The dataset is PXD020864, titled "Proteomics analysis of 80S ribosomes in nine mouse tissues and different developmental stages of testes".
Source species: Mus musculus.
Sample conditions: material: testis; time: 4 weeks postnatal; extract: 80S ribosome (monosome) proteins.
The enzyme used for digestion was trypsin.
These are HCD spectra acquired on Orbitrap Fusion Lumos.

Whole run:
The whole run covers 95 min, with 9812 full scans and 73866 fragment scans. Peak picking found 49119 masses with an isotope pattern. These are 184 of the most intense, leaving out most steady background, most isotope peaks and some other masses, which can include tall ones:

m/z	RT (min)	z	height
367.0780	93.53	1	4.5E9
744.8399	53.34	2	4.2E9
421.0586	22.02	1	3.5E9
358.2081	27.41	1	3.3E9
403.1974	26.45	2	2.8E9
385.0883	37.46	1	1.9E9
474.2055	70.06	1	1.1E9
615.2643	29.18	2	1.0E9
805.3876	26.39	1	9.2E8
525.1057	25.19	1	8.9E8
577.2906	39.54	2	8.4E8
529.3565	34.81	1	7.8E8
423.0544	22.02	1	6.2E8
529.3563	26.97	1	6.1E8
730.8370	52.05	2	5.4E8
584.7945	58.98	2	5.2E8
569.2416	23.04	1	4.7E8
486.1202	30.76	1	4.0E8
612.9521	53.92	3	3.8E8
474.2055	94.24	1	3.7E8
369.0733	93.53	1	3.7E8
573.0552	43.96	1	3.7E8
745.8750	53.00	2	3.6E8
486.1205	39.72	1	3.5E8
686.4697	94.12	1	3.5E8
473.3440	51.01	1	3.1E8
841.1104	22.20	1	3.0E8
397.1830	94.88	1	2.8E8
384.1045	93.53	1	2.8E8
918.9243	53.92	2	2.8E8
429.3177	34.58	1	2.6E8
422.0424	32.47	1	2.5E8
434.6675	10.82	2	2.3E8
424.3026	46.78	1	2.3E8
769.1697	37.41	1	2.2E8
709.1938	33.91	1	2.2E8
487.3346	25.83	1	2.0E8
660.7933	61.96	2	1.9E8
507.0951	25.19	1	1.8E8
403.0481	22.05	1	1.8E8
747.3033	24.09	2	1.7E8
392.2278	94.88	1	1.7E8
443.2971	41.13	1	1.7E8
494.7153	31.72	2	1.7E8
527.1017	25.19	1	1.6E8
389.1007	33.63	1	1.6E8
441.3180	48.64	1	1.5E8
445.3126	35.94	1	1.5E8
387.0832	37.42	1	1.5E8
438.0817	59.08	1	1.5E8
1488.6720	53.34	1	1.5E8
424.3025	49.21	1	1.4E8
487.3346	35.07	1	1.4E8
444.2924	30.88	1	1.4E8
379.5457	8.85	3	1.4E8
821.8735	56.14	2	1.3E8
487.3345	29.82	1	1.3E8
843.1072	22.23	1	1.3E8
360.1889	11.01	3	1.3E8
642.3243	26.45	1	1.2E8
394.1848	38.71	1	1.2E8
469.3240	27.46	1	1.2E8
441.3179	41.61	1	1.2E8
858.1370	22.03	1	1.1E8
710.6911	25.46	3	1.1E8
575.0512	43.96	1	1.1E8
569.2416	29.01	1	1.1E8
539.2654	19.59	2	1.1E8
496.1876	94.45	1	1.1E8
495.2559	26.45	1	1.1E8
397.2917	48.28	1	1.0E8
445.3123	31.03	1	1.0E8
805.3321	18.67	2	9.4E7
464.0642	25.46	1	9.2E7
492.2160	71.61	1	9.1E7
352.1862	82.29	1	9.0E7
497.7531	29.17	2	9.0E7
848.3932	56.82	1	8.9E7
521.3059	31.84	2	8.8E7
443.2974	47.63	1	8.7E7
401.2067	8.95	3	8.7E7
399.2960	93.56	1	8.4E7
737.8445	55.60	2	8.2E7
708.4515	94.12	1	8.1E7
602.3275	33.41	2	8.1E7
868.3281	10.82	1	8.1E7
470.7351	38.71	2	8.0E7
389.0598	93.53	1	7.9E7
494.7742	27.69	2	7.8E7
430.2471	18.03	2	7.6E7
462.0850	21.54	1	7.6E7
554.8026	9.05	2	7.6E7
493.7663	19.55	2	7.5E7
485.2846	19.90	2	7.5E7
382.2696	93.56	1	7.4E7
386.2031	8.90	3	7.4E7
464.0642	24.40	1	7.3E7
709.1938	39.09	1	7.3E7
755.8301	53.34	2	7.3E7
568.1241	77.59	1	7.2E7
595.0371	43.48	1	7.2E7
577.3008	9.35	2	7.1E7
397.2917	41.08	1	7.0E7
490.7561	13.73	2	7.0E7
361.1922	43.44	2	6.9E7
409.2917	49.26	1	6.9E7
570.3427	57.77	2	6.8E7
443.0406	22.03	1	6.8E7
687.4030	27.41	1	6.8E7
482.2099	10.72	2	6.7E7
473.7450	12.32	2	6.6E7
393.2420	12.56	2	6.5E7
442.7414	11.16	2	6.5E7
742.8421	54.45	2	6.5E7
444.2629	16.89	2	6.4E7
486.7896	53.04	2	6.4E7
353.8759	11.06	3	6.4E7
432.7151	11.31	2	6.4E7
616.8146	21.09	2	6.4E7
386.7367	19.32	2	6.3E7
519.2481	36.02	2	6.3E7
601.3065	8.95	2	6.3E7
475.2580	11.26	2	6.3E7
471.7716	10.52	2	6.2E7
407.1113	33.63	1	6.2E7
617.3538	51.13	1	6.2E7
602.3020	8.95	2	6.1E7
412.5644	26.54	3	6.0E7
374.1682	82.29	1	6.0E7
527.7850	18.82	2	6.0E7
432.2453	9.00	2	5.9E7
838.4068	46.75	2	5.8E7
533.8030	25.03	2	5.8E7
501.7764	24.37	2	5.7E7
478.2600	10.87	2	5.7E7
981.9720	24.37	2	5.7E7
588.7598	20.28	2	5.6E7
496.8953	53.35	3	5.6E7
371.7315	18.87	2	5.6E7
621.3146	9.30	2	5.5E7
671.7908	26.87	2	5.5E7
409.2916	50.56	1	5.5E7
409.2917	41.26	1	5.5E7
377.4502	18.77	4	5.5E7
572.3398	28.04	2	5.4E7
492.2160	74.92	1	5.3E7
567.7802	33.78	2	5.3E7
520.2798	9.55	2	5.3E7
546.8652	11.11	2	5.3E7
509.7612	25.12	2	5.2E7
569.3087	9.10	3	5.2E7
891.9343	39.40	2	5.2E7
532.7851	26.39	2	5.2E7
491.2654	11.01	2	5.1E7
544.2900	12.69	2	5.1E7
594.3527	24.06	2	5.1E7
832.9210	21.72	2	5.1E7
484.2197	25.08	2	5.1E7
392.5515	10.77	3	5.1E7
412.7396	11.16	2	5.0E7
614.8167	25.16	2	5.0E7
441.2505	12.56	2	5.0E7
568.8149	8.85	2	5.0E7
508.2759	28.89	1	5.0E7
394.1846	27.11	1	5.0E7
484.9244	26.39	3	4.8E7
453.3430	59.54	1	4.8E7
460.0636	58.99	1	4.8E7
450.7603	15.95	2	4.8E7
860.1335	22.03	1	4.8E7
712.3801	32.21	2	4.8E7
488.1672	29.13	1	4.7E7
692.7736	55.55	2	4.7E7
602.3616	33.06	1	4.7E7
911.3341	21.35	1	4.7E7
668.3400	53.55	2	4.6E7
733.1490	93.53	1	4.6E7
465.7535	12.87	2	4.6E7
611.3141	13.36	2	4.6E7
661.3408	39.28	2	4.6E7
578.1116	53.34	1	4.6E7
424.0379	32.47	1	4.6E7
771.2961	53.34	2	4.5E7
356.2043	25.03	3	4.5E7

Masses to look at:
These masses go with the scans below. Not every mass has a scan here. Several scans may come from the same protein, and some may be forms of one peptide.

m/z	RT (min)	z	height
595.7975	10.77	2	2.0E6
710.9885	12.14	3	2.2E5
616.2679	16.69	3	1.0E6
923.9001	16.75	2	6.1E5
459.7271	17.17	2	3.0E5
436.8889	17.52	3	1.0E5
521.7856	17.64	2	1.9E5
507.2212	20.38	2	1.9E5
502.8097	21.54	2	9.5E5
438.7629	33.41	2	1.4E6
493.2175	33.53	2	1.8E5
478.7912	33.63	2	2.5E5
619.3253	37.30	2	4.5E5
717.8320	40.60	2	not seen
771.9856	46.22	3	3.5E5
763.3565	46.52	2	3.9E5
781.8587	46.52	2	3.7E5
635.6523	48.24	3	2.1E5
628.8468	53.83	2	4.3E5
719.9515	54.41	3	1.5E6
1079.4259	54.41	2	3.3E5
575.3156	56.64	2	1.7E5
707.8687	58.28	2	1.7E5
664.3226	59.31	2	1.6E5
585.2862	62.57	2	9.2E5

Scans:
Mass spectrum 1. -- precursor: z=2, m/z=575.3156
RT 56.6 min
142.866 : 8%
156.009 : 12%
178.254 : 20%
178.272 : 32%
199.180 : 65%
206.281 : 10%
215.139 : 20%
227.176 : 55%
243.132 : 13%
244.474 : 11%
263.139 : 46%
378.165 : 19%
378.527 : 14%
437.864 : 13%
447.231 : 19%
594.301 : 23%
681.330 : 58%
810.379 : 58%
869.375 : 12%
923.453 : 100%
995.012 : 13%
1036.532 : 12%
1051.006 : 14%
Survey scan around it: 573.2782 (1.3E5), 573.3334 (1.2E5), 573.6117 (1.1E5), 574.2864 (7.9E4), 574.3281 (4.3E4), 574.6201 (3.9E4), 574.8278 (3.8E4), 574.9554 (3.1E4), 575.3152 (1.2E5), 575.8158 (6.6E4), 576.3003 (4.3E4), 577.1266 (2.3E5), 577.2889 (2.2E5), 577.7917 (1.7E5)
Labelled peaks: y4 at 447.231, y5 +F at 594.301, y6 +S at 681.330, y7 +E at 810.379, y8 +L at 923.453, y9 +L at 1036.532, b2 +IL at 227.176, a2 at 199.180, internal-LE-CO at 215.139, internal-LE at 243.132
Match: ILLESFASNR, confident

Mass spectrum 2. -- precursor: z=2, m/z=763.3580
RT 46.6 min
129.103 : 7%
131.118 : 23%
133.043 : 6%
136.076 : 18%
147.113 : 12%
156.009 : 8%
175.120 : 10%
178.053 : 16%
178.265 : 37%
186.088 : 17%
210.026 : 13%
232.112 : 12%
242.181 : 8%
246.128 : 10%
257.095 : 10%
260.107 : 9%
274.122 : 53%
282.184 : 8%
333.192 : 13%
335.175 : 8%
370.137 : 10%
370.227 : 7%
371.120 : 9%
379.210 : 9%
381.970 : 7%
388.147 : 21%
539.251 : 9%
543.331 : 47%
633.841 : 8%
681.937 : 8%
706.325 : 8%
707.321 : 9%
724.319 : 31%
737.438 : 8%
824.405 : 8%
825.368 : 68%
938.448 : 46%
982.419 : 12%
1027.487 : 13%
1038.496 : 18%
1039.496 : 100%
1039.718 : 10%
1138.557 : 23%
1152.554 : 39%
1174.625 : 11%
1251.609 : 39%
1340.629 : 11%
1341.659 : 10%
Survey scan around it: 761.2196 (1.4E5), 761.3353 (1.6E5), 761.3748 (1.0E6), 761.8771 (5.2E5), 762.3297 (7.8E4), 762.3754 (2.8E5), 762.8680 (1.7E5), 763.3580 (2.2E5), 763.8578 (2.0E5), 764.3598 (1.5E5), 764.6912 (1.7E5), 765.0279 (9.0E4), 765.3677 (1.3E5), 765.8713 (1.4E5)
Labelled peaks: y1 +R at 175.120, y3 +GF at 379.210, y6 +NAC[Carbamidomethyl] at 724.319, y7 +T at 825.368, y8 +L at 938.448, y9 +T at 1039.496, y10 +V at 1138.557, y12 +SD at 1340.629, b2 +AN at 186.088, b4 +SD at 388.147, b4-H2O at 370.137, b4-NH3 at 371.120, C(cam) immonium at 133.043
Match: ANSDVTLTNAC[Carbamidomethyl]GFR, confident

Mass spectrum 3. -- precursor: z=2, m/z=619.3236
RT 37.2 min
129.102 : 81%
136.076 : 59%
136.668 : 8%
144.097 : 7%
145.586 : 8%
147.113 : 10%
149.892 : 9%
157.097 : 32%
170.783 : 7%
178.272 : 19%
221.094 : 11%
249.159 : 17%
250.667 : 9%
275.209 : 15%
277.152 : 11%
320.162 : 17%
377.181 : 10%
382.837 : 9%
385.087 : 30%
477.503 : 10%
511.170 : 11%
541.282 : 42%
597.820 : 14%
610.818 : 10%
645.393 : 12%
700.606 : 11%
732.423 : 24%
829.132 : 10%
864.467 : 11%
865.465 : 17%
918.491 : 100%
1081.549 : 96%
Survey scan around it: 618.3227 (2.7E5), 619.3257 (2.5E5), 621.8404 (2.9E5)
Labelled peaks: y1 +K at 147.113, y2 +K at 275.209, y6 at 645.393, y7 +S at 732.423, y9 +GE at 918.491, y10 +Y at 1081.549, y10^2 at 541.282, b1 +[Carbamyl]-I at 157.097, b2 +Y at 320.162, b3 +G at 377.181, a1 at 129.102, prec-NH3^2 at 610.818, internal-YG at 221.094, Y immonium at 136.076
Match: [Carbamyl]-IYGESAEAVKK, fairly confident

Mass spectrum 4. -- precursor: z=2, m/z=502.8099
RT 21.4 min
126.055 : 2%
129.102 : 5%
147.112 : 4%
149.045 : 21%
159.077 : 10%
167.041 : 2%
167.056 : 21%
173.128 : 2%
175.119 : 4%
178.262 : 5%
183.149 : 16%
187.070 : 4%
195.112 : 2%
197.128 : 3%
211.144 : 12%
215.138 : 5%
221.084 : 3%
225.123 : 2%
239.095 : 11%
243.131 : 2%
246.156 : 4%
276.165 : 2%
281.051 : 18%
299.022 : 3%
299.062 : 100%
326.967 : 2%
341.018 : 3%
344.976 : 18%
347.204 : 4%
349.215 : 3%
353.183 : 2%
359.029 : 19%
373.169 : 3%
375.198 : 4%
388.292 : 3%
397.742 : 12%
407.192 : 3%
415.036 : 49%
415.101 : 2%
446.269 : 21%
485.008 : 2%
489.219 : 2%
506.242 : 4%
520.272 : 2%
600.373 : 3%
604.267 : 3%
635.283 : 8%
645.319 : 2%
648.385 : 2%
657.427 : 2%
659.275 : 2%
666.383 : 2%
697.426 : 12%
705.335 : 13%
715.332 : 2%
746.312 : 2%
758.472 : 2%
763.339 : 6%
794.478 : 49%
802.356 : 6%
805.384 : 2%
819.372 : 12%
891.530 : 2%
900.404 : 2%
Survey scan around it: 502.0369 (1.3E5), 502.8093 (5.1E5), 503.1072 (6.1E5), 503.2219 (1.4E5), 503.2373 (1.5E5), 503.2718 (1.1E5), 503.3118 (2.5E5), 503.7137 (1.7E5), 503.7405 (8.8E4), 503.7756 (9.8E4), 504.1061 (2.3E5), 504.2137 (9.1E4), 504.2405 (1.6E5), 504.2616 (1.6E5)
Labelled peaks: y1 +K at 147.112, y3 +IK at 388.292, y5 +PD at 600.373, y6 +P at 697.426, y6^2 at 349.215, y7 +P at 794.478, y7^2 at 397.742, y8 +P at 891.530, y8^2 at 446.269, b2 +LP at 211.144, y1-H2O at 129.102, a2 at 183.149, internal-PPPD at 407.192
Match: LPPPPDIKK, confident

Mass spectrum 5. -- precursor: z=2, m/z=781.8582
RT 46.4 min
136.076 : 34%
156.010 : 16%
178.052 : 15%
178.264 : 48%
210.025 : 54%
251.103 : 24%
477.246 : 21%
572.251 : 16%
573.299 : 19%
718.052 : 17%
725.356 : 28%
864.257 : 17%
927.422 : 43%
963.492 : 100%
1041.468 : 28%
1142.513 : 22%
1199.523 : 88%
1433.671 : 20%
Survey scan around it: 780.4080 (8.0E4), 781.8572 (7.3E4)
Labelled peaks: y4 at 477.246, y6 +TF at 725.356, y8 +SD at 927.422, y9 +N at 1041.468, y10 +T at 1142.513, y11 +G at 1199.523, b2 +YS at 251.103, Y immonium at 136.076
Match: YSLGTNSDTFSTNR, confident

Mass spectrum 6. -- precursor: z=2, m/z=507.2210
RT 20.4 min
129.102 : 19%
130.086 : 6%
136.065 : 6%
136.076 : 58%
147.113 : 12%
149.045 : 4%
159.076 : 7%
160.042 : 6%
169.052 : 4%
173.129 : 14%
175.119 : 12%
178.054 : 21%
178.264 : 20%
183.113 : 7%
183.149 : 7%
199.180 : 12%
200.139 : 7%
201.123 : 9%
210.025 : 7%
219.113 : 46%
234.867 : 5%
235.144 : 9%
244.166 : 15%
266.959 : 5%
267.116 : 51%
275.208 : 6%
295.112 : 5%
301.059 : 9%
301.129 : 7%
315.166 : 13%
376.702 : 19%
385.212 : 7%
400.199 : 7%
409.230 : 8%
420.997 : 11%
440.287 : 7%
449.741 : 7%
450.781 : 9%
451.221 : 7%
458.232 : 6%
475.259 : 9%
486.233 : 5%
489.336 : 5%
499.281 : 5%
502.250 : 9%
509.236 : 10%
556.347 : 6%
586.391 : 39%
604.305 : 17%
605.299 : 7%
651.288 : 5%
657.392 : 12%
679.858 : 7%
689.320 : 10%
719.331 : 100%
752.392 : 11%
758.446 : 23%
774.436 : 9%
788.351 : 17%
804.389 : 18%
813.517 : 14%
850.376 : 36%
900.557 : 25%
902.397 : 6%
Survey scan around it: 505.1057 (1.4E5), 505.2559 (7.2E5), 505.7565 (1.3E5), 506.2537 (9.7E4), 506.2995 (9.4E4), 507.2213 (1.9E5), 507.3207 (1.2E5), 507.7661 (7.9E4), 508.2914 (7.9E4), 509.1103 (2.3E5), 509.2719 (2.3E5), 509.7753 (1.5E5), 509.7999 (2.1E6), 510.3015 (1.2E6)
Labelled peaks: y1 +R at 175.119, y4 +NSV at 475.259, y5 +E at 604.305, y6 +D at 719.331, y7 +M at 850.376, b2 +YM at 295.112, y4-NH3 at 458.232, a2 at 267.116, Y immonium at 136.076
Match: YMDENSVR, confident

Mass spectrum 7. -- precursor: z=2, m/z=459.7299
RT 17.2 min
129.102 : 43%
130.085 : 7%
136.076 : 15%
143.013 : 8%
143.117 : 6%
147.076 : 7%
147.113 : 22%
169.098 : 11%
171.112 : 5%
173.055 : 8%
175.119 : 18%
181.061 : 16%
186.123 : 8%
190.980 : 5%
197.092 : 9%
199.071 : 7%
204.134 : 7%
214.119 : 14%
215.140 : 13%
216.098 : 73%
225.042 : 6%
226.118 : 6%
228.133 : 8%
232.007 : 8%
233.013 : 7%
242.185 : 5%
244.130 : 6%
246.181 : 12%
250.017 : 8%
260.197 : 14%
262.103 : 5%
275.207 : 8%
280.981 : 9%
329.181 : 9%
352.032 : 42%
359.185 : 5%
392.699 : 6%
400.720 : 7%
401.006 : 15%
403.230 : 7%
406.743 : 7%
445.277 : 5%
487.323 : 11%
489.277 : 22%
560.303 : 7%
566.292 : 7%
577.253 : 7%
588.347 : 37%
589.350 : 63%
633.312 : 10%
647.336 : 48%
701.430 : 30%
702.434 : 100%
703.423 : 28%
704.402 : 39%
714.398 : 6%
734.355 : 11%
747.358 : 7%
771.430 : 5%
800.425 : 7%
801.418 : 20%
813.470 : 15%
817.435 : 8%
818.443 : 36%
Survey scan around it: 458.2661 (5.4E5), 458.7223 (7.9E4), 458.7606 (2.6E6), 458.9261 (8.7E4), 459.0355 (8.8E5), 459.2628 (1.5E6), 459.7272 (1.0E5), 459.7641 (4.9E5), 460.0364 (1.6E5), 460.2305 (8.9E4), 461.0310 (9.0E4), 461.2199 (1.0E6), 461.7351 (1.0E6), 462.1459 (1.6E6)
Labelled peaks: y1 +K at 147.113, y2 +L at 260.197, y4 +GQ at 445.277, y5 +D at 560.303, y6 +S at 647.336, b2 +DG at 173.055, y1-H2O at 129.102, y1-NH3 at 130.085, y2-H2O at 242.185, a3 at 244.130
Match: DGVSDGQLK, fairly confident
Probably co-isolated: SQIVTNVR, 2+, precursor 458.76. Ions: y1 at 175.119, b2 at 216.098, b3 at 329.181, y4 at 489.277, y5 at 588.347, y6 at 701.430

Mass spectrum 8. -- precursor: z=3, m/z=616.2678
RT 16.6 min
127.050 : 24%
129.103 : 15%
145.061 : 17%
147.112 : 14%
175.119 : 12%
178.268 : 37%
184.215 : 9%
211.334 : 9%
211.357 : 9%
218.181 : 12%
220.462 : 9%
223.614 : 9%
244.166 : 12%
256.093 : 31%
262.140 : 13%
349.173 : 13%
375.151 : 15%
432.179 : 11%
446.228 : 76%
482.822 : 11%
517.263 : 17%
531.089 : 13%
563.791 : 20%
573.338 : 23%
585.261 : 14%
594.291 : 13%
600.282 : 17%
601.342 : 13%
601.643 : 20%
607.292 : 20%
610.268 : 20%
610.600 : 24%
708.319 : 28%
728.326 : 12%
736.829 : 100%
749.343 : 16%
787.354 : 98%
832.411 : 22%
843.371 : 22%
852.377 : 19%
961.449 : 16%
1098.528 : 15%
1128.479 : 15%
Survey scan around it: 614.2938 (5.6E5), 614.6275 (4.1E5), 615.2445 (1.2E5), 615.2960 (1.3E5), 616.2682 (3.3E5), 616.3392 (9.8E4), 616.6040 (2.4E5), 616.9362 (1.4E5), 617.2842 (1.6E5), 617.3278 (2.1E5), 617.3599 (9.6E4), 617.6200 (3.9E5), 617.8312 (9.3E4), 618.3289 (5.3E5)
Labelled peaks: y1 +K at 147.112, y2 +D at 262.140, y3 +S at 349.173, y4 +P at 446.228, y4^2 at 223.614, y5 +A at 517.263, y8 +SDL at 832.411, y9 +E at 961.449, y11^2 +TH at 600.282, y13^2 +SE at 708.319, y14^2 +G at 736.829, y15^2 +T at 787.354, b2 +GS at 145.061, b4 +ET at 375.151, b5 +G at 432.179, y1-H2O at 129.103, y16-NH3^2 at 843.371, b2-H2O at 127.050, b3-H2O at 256.093, prec-H2O^3 at 610.268, prec-NH3^3 at 610.600
Match: GSETGSETHESDLAPSDK, confident

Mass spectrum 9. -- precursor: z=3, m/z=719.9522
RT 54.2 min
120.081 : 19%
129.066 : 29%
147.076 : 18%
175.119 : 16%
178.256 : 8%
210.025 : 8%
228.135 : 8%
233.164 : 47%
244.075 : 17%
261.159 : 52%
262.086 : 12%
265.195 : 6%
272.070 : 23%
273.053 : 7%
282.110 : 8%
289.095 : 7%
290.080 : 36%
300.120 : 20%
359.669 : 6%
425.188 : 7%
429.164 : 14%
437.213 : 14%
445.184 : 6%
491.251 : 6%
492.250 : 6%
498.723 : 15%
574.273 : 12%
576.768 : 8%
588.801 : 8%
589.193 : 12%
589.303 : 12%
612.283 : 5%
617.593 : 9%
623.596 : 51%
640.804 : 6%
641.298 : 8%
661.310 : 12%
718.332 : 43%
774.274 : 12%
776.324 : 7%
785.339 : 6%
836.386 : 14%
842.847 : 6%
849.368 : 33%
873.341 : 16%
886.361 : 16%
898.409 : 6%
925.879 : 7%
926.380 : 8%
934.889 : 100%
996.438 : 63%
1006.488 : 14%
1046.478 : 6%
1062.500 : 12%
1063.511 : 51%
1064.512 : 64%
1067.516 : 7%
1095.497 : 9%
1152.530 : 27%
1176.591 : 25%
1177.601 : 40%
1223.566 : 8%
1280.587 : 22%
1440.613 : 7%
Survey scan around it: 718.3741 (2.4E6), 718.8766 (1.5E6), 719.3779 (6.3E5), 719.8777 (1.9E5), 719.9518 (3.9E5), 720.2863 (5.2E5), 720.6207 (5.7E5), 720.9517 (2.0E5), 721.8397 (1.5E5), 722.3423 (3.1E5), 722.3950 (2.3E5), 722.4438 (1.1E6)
Labelled peaks: y1 +R at 175.119, y3 +FD at 437.213, y4 +H at 574.273, y5 +S at 661.310, y6 +G at 718.332, y6^2 at 359.669, y7 +M at 849.368, y7^2 at 425.188, y8 +F at 996.438, y8^2 at 498.723, y9 +V at 1095.497, y10 +G at 1152.530, y10^2 at 576.768, y11 +A at 1223.566, y11^2 at 612.283, y12 +G at 1280.587, y12^2 at 640.804, y13 +C[Carbamidomethyl] at 1440.613, y14^2 +E at 785.339, y15^2 +D at 842.847, y16^2 +S at 886.361, y17^2 +P at 934.889, y17^3 at 623.596, b2 +EC[Carbamidomethyl] at 290.080, b5 +PSD at 589.193, y14-H2O^2 at 776.324, y17-H2O^2 at 925.879, y17-NH3^2 at 926.380, b2-H2O at 272.070, a2 at 262.086, internal-GA at 129.066, internal-AGV at 228.135, internal-PSD-H2O at 282.110, internal-C[Carbamidomethyl]GA at 289.095, internal-PSD at 300.120, internal-PSDE at 429.164, F immonium at 120.081
Match: EC[Carbamidomethyl]PSDEC[Carbamidomethyl]GAGVFMGSHFDR, confident

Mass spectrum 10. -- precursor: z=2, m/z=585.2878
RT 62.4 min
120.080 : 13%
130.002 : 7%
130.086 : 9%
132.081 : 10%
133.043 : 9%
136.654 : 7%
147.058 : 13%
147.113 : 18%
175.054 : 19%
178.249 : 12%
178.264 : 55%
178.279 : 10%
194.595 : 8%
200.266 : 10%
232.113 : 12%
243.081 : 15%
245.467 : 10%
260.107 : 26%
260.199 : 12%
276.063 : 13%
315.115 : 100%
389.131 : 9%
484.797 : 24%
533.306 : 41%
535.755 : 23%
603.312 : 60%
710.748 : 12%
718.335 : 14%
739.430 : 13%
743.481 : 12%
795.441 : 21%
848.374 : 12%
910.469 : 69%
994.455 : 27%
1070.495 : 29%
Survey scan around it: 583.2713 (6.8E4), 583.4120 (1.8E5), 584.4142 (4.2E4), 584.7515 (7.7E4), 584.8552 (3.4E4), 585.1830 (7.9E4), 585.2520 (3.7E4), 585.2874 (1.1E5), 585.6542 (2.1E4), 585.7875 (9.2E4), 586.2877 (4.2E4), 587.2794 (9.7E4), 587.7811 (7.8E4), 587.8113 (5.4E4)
Labelled peaks: nothing assigned
Match: unknown

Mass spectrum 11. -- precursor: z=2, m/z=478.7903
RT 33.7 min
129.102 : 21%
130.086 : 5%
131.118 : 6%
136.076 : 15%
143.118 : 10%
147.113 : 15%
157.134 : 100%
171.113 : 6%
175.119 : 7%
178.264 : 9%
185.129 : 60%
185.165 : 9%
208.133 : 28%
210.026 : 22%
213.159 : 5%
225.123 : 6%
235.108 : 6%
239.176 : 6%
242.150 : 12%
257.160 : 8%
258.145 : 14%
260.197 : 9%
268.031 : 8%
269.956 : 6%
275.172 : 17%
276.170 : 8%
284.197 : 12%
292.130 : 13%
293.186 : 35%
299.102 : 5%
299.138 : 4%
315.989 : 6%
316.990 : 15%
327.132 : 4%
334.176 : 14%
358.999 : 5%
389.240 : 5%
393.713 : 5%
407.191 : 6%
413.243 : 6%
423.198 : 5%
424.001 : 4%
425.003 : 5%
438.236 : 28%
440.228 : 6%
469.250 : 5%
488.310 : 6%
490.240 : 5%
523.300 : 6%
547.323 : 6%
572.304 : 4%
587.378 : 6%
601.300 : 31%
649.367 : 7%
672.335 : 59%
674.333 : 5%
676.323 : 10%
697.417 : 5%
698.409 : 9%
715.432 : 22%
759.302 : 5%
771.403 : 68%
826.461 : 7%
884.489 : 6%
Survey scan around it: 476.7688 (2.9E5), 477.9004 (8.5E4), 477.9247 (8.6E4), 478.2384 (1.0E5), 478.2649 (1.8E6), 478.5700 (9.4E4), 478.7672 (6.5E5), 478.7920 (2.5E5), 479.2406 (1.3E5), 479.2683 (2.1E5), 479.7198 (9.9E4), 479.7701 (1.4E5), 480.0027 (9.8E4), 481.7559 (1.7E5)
Labelled peaks: y1 +K at 147.113, y2 +L at 260.197, y3 +E at 389.240, y4 +V at 488.310, y5 +V at 587.378, y6 +Q at 715.432, b2 +LQ at 242.150, y1-H2O at 129.102, y1-NH3 at 130.086, y6-NH3 at 698.409, y7-NH3 at 826.461, y7-H2O^2 at 413.243, b2-NH3 at 225.123
Match: LQQVVELK, fairly confident
Probably co-isolated: ALVAYYQK, 2+, precursor 478.27. Ions: b2 at 185.129, y2 at 275.172, b3 at 284.197, y3 at 438.236, y4 at 601.300, y5 at 672.335, y6 at 771.403, y7 at 884.489

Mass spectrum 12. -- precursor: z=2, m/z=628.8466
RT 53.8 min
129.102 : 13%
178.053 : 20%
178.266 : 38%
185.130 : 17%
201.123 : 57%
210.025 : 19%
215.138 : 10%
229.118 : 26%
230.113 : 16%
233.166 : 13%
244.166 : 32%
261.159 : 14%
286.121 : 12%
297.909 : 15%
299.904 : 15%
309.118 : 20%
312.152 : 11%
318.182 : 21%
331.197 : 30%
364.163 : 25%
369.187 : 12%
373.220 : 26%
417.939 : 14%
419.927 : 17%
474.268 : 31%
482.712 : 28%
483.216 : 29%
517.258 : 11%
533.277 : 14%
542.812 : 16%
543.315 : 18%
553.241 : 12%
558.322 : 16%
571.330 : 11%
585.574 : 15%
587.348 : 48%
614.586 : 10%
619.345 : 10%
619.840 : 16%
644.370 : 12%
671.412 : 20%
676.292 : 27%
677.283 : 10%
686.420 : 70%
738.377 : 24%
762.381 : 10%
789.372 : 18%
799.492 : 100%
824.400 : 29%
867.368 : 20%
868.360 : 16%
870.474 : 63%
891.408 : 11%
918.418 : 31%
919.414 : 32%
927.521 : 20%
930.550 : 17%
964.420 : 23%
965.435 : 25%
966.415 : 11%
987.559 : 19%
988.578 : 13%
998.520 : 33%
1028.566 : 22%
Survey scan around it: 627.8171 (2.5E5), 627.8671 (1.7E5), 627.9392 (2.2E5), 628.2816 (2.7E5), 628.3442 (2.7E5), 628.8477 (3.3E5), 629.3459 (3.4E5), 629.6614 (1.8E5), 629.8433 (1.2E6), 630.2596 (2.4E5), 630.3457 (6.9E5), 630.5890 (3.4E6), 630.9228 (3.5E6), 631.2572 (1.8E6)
Labelled peaks: y2 +PK at 244.166, y3 +S at 331.197, y5 +NL at 558.322, y6 +I at 671.412, y8 +QQ at 927.521, y9 +T at 1028.566, y10^2 +L at 571.330, b2 +DL at 229.118, y1-H2O at 129.102, b3-H2O at 312.152, a2 at 201.123, prec-H2O^2 at 619.840
Match: DLTQQINLSPK, fairly confident
Probably co-isolated: NGPGMLVLTPTR, 2+, precursor 628.34. Ions: y3 at 373.220, y4 at 474.268, y5 at 587.348, y6 at 686.420, y9 at 987.559

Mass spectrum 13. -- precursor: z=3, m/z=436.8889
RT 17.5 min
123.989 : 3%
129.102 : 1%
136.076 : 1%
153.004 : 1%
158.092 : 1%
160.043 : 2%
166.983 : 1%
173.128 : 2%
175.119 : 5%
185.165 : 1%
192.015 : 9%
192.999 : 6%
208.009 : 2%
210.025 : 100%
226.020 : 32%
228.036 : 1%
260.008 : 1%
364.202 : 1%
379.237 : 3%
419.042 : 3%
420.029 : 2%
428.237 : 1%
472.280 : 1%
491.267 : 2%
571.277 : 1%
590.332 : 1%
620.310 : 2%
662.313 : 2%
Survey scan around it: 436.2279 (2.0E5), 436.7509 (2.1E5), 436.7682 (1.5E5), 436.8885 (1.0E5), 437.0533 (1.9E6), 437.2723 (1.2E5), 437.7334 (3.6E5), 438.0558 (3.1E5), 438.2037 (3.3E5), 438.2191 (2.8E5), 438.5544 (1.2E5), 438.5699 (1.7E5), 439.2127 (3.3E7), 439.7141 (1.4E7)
Labelled peaks: y4 at 491.267, y5 +E at 620.310, y1-H2O at 129.102, b5-H2O at 571.277
Match: KEETTVEVNMK with an M+1 precursor, tentative

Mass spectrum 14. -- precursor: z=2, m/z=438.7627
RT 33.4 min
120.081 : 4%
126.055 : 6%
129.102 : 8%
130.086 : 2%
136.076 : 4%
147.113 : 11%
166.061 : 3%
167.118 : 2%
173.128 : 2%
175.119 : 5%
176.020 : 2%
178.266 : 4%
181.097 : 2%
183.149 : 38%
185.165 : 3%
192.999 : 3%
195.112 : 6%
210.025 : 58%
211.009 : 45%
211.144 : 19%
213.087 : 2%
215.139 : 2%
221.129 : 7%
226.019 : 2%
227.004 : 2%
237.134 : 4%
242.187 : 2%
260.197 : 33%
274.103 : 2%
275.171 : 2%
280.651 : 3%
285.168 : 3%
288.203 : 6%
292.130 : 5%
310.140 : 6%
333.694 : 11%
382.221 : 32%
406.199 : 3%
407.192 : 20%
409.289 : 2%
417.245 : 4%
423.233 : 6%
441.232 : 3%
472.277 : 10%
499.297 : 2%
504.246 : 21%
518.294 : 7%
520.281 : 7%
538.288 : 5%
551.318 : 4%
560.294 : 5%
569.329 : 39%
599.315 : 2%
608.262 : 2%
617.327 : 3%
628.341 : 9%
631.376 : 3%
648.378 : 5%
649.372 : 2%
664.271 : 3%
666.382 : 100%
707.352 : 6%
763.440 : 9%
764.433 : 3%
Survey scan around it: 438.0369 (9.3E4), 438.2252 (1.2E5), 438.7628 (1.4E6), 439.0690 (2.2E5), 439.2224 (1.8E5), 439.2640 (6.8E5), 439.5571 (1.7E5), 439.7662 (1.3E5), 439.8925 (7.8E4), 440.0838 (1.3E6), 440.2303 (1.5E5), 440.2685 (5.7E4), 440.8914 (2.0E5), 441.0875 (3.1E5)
Compared with scan 4, this peptide measures about 128.09 Da lighter. Recurring here: scan 4's b2 and y1. Moved by the same mass, divided by the ion's charge: scan 4's y3 to 260.197 (y2 here), y5 to 472.277 (y4 here), y6 to 569.329 (y5 here), y6^2 to 285.168 (y5^2 here), y7 to 666.382 (y6 here).
Labelled peaks: y1 +K at 147.113, y2 +I at 260.197, y4 +PD at 472.277, y5 +P at 569.329, y5^2 at 285.168, y6 +P at 666.382, y6^2 at 333.694, y7 +P at 763.440, y7^2 at 382.221, b2 +LP at 211.144, b6 at 617.327, y1-H2O at 129.102, y1-NH3 at 130.086, y2-H2O at 242.187, y5-H2O at 551.318, y6-H2O at 648.378, b6-H2O at 599.315, a2 at 183.149, internal-PP-CO at 167.118, internal-PP at 195.112, internal-PD at 213.087, internal-PPD at 310.140, internal-PPPD at 407.192, internal-PPPPD at 504.246
Match: LPPPPDIK, confident

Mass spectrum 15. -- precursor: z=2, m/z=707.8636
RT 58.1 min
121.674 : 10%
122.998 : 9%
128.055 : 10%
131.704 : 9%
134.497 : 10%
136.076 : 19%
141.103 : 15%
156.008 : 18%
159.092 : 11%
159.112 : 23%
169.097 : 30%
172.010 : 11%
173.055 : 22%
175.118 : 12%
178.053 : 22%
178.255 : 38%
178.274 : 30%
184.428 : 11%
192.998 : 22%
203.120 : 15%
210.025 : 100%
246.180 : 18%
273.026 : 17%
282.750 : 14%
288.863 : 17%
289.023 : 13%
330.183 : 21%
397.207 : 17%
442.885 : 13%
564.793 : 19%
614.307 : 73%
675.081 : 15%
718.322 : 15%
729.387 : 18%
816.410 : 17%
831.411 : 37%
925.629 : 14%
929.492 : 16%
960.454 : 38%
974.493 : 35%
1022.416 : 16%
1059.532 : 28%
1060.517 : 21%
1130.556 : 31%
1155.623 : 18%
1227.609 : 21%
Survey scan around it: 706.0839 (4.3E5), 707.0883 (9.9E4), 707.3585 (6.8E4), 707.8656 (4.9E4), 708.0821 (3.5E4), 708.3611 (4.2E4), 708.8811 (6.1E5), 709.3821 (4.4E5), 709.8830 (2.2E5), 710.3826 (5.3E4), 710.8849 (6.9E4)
Labelled peaks: y1 +R at 175.118, y5 at 718.322, y6 +L at 831.411, y7 +E at 960.454, y8 +V at 1059.532, y9 +A at 1130.556, y10 +P at 1227.609, y10^2 at 614.307, b2-H2O at 169.097, a2 at 159.112, internal-PAVE at 397.207, W immonium at 159.092
Match: SVPAVELENNWR with an M+1 precursor, confident

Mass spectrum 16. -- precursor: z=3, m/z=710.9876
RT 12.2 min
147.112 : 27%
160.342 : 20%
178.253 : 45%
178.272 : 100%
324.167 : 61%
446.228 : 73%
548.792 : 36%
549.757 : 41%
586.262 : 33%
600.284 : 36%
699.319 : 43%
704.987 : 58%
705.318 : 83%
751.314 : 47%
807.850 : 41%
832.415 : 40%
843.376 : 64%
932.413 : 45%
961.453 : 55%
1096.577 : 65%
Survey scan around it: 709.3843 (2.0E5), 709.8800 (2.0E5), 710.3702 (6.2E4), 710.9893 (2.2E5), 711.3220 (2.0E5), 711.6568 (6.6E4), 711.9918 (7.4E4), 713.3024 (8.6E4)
Compared with scan 8, this peptide measures about 284.16 Da heavier. Recurring here: scan 8's y1, y4, y8, y9 and y11^2.
Labelled peaks: y1 +K at 147.112, y4 +PSD at 446.228, y8 at 832.415, y9 +E at 961.453, y10^2 +H at 549.757, y11^2 +T at 600.284, b9 at 932.413, b14^2 at 751.314, b15^2 +L at 807.850, b16^2 +A at 843.376, prec-H2O^3 at 704.987, prec-NH3^3 at 705.318
Match: QRGSETGSETHESDLAPSDK, fairly confident

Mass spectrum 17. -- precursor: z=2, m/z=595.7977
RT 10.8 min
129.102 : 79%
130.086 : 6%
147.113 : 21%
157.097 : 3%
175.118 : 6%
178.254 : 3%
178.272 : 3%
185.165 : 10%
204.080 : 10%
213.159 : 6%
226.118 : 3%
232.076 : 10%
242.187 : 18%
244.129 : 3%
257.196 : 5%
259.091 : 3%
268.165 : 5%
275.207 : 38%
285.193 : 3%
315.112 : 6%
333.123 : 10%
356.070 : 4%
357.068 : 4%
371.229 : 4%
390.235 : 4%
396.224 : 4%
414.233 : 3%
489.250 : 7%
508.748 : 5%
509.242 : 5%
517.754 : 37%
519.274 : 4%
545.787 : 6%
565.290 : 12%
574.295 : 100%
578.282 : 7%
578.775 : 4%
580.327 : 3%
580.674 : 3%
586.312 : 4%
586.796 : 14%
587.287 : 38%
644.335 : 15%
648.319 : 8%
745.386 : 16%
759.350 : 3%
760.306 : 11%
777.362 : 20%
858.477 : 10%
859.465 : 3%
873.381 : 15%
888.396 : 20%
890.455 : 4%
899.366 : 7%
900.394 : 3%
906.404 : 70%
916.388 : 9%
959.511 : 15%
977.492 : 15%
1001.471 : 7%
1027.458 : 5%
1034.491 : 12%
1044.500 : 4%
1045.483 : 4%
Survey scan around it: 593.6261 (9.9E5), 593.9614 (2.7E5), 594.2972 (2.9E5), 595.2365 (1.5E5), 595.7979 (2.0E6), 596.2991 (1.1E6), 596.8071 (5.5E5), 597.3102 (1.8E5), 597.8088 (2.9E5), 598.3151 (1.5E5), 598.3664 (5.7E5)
Labelled peaks: y1 +K at 147.113, y2 +K at 275.207, y3 +D at 390.235, y4 +E at 519.274, y5 +E at 648.319, y6 +E at 777.362, y7 +E at 906.404, y8 +K at 1034.491, y8^2 at 517.754, b1 +[Carbamyl]-L at 157.097, b2 +K at 285.193, b3 +E at 414.233, b7 at 916.388, y1-NH3 at 130.086, y6-H2O at 759.350, y7-H2O at 888.396, y8-H2O^2 at 508.748, y8-NH3^2 at 509.242, b2-NH3 at 268.165, b3-H2O at 396.224, b7-NH3 at 899.366, b8-NH3 at 1027.458, a1 at 129.102, a2 at 257.196, prec-H2O^2 at 586.796, prec-NH3^2 at 587.287, internal-DK at 244.129, internal-EE at 259.091
Match: [Carbamyl]-LKEEEEDKK, fairly confident

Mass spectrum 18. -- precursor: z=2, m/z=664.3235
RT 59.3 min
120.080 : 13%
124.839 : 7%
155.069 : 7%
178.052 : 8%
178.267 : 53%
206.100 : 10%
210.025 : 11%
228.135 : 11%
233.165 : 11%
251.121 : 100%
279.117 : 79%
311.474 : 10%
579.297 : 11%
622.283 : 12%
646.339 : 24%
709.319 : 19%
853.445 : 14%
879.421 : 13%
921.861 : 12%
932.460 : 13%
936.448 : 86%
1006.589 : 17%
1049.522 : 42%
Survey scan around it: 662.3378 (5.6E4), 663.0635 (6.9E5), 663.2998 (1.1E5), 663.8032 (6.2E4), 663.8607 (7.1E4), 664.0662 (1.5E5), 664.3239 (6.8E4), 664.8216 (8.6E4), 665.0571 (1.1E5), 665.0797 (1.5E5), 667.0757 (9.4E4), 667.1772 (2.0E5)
Labelled peaks: y5 at 622.283, y6 +S at 709.319, y8 +GL at 879.421, y9 +G at 936.448, y10 +I at 1049.522, b2 +MF at 279.117, a2 at 251.121, internal-IGG at 228.135, F immonium at 120.080
Match: MFIGGLSQEMSK, fairly confident

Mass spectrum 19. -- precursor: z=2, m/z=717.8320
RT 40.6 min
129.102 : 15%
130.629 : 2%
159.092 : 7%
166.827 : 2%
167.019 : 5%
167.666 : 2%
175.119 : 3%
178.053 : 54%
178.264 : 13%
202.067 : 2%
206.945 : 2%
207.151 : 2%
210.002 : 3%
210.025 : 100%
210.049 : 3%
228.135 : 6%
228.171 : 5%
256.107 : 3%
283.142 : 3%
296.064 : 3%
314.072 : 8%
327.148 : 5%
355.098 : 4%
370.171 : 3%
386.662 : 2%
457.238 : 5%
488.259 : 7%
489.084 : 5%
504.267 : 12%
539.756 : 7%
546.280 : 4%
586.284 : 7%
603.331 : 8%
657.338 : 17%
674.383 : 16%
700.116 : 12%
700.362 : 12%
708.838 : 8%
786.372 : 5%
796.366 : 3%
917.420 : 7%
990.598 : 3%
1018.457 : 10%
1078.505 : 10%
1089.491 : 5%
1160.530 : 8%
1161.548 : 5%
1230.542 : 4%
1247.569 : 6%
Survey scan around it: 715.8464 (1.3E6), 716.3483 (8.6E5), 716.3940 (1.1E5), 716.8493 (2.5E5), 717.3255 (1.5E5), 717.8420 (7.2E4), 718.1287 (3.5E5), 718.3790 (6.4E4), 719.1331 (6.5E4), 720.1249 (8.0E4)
Labelled peaks: y1 +R at 175.119, y5 at 657.338, y6 +E at 786.372, y7 +M at 917.420, y8 +T at 1018.457, y9 +A at 1089.491, y10 +A at 1160.530, y11 +S at 1247.569, y11-NH3 at 1230.542, b2-H2O at 256.107, b3-H2O at 327.148, W immonium at 159.092
Match: WSAATMEPQQER with an M+1 precursor, confident

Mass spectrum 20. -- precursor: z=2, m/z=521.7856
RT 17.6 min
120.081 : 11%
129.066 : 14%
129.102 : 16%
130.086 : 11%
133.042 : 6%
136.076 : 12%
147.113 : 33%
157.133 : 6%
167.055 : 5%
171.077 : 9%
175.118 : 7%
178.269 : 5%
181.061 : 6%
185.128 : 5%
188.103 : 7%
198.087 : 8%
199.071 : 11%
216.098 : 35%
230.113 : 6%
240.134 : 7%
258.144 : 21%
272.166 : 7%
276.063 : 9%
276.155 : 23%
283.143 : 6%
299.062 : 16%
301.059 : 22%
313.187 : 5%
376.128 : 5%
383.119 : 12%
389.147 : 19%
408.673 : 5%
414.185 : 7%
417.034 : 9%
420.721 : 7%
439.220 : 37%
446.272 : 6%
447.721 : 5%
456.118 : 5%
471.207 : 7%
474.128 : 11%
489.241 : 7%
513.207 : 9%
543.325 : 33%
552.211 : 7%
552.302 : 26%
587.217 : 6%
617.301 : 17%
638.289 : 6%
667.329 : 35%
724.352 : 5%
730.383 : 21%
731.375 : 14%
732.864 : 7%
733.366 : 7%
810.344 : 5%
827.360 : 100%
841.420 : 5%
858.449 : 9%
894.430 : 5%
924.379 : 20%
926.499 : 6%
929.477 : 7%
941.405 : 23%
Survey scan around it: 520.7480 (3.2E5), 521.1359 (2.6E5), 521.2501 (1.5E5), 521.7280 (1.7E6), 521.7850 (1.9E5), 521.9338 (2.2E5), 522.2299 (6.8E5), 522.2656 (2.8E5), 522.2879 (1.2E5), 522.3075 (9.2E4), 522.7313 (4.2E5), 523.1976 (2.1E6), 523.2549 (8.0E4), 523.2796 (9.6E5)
Labelled peaks: y1 +R at 175.118, y4 +ENA at 489.241, y5 +Q at 617.301, y6 +L at 730.383, y7 +Q at 858.449, y8 +A at 929.477, b2 +IA at 185.128, b3 +Q at 313.187, y7-NH3 at 841.420, y7-H2O^2 at 420.721, a2 at 157.133
Match: IAQLQENAR, fairly confident
Probably co-isolated: TNC[Carbamidomethyl]DLYEK, 2+, precursor 521.73. Ions: y1 at 147.113, b2 at 216.098, y2 at 276.155, b3 at 376.128, y3 at 439.220, y4 at 552.302, y5 at 667.329, y6 at 827.360, y7 at 941.405

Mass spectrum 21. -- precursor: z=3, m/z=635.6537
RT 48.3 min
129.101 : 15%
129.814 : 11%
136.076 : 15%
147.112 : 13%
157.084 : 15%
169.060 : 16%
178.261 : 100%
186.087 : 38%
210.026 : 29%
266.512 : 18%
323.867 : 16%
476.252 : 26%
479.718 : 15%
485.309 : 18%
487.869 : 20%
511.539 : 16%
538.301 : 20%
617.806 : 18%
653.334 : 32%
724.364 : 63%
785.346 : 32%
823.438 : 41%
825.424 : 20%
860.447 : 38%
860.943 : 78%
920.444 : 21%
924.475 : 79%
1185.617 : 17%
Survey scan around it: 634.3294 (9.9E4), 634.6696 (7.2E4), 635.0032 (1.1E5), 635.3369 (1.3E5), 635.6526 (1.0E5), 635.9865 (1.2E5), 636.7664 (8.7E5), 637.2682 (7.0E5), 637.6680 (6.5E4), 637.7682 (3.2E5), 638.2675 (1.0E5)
Labelled peaks: y4 at 538.301, y5 +D at 653.334, y6 +A at 724.364, y7 +V at 823.438, y8 +T at 924.475, y15^2 at 860.447, b2 +GQ at 186.087, b7 at 785.346, b2-NH3 at 169.060, b12-H2O^2 at 617.806, Y immonium at 136.076, y15^2 M+1 at 860.943
Match: GQAEDRQPVTVADYISR, fairly confident

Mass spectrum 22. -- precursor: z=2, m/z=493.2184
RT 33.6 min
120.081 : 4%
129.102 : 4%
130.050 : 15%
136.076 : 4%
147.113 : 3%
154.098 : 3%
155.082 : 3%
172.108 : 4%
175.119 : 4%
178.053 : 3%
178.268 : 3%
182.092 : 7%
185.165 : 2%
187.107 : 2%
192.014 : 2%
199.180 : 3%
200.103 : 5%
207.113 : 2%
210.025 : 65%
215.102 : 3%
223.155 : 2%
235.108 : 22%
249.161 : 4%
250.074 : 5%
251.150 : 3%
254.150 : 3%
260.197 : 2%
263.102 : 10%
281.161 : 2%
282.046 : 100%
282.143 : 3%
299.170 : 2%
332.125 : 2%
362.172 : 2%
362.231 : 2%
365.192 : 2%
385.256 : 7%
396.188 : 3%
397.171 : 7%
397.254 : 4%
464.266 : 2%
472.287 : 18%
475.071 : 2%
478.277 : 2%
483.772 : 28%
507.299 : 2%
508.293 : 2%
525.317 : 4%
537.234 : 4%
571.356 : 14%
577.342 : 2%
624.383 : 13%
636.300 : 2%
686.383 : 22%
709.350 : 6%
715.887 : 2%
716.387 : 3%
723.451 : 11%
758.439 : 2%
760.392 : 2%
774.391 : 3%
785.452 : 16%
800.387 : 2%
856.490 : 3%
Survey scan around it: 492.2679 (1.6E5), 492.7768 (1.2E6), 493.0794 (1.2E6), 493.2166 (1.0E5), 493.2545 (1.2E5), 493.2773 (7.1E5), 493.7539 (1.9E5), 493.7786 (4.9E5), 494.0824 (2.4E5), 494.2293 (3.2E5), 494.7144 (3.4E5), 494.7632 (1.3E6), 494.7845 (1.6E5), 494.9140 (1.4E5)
Labelled peaks: y1 +K at 147.113, y5 at 537.234, y6 +V at 636.300, y1-H2O at 129.102, y2-NH3 at 187.107, b3-H2O at 332.125, F immonium at 120.081
Match: DSFVMSDGK, fairly confident

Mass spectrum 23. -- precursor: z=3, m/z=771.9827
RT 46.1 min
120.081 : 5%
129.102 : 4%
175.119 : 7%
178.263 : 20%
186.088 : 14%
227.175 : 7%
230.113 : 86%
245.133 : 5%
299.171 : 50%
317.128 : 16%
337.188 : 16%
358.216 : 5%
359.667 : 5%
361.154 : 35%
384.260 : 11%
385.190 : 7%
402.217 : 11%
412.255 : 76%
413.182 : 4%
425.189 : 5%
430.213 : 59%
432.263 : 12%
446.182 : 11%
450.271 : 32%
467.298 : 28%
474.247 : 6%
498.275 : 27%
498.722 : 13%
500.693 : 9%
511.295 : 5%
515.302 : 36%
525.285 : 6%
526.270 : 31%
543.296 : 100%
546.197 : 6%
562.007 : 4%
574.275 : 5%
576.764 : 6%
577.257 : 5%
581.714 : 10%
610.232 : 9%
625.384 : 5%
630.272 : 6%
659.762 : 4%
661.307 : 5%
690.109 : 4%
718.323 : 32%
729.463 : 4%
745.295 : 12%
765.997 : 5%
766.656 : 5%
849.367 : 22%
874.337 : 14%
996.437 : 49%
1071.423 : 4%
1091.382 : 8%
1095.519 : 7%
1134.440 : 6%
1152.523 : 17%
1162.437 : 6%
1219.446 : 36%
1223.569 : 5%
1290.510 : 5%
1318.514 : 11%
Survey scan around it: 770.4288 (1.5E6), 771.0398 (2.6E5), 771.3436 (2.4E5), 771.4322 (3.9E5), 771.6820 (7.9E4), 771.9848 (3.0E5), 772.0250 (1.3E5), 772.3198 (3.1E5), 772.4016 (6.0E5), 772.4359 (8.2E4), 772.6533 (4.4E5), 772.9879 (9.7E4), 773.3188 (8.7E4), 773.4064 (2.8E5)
Against scan 9, the neutral mass is about 156.09 Da heavier. Recurring here: that scan's y7, y7^2, y8, y8^2, y9, y10, y10^2 and y11. Moved by the same mass: scan 9's b2 to 446.182 (b3 here), b5 to 745.295 (b6 here).
Labelled peaks: y1 +R at 175.119, y4 +HFD at 574.275, y5 +S at 661.307, y6 +G at 718.323, y6^2 at 359.667, y7 +M at 849.367, y7^2 at 425.189, y8 +F at 996.437, y8^2 at 498.722, y9 +V at 1095.519, y10 +G at 1152.523, y10^2 at 576.764, y11 +A at 1223.569, b3 +REC[Carbamidomethyl] at 446.182, b5 +PS at 630.272, b6 +D at 745.295, b7 +E at 874.337, b9 +C[Carbamidomethyl]G at 1091.382, b9^2 at 546.197, b10 +A at 1162.437, b10^2 at 581.714, b11 +G at 1219.446, b11^2 at 610.232, b12 +V at 1318.514, b12^2 at 659.762, internal-GAG at 186.088, F immonium at 120.081
Match: REC[Carbamidomethyl]PSDEC[Carbamidomethyl]GAGVFMGSHFDR, confident

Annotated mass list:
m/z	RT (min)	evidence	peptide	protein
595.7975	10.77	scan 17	[Carbamyl]-LKEEEEDKK	Calr
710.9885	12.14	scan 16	QRGSETGSETHESDLAPSDK	Prrc2a
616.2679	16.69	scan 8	GSETGSETHESDLAPSDK	Prrc2a
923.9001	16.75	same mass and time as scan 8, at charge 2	GSETGSETHESDLAPSDK	Prrc2a
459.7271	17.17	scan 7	DGVSDGQLK	Piwil2
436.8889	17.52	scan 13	KEETTVEVNMK with an M+1 precursor (uncertain)	Dhx29, if the peptide is right
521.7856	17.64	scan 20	IAQLQENAR	Tdrd9
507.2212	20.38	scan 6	YMDENSVR	Rbm31y
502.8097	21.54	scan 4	LPPPPDIKK	Fxr1
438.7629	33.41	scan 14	LPPPPDIK	Fxr1
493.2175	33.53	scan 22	DSFVMSDGK	Piwil2
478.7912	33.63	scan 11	LQQVVELK	Piwil2
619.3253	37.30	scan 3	[Carbamyl]-IYGESAEAVKK	Fxr1
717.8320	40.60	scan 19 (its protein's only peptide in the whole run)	WSAATMEPQQER with an M+1 precursor	Dpy19l2 (rests on one peptide)
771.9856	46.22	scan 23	REC[Carbamidomethyl]PSDEC[Carbamidomethyl]GAGVFMGSHFDR	Rps27a
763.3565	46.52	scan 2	ANSDVTLTNAC[Carbamidomethyl]GFR	Rbm31y
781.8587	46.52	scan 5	YSLGTNSDTFSTNR	a variant or close relative of Rbm31y
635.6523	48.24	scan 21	GQAEDRQPVTVADYISR	Fxr1
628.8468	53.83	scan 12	DLTQQINLSPK	Piwil2
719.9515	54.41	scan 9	EC[Carbamidomethyl]PSDEC[Carbamidomethyl]GAGVFMGSHFDR	Rps27a
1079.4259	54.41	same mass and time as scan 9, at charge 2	EC[Carbamidomethyl]PSDEC[Carbamidomethyl]GAGVFMGSHFDR	Rps27a
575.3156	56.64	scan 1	ILLESFASNR	Tdrd9
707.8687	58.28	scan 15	SVPAVELENNWR with an M+1 precursor	Rbm31y
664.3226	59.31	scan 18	MFIGGLSQEMSK	Rbm31y
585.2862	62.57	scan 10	no label	-

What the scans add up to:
- Scans 1 and 20: 2 peptides of ATP-dependent RNA helicase TDRD9 (Tdrd9, Q14BI7). These scans cover residues 1131-1140 and 1313-1321 of its 1383 residues.
- Scans 2, 5, 6, 15 and 18: 5 peptides of RNA binding motif 31, Y-linked (Rbm31y, Q9D3U4) or of its close relatives.
- Scans 3, 4, 14 and 21: 4 peptides of RNA-binding protein FXR1 (Fxr1, Q61584). These scans cover residues 49-57, 264-274 and 583-599 of its 677 residues.
- Scans 7, 11, 12 and 22: 4 peptides of Piwi-like protein 2 (Piwil2, Q8CDG1). These scans cover residues 283-290, 438-446, 514-524 and 813-821 of its 971 residues.
- Scans 8 and 16: 2 peptides of Protein PRRC2A (Prrc2a, Q7TSC1). These scans cover residues 1101-1120 of its 2158 residues.
- Scans 9 and 23: 2 peptides of Ubiquitin-ribosomal protein eS31 fusion protein (Rps27a, P62983). These scans cover residues 119-138 of its 156 residues.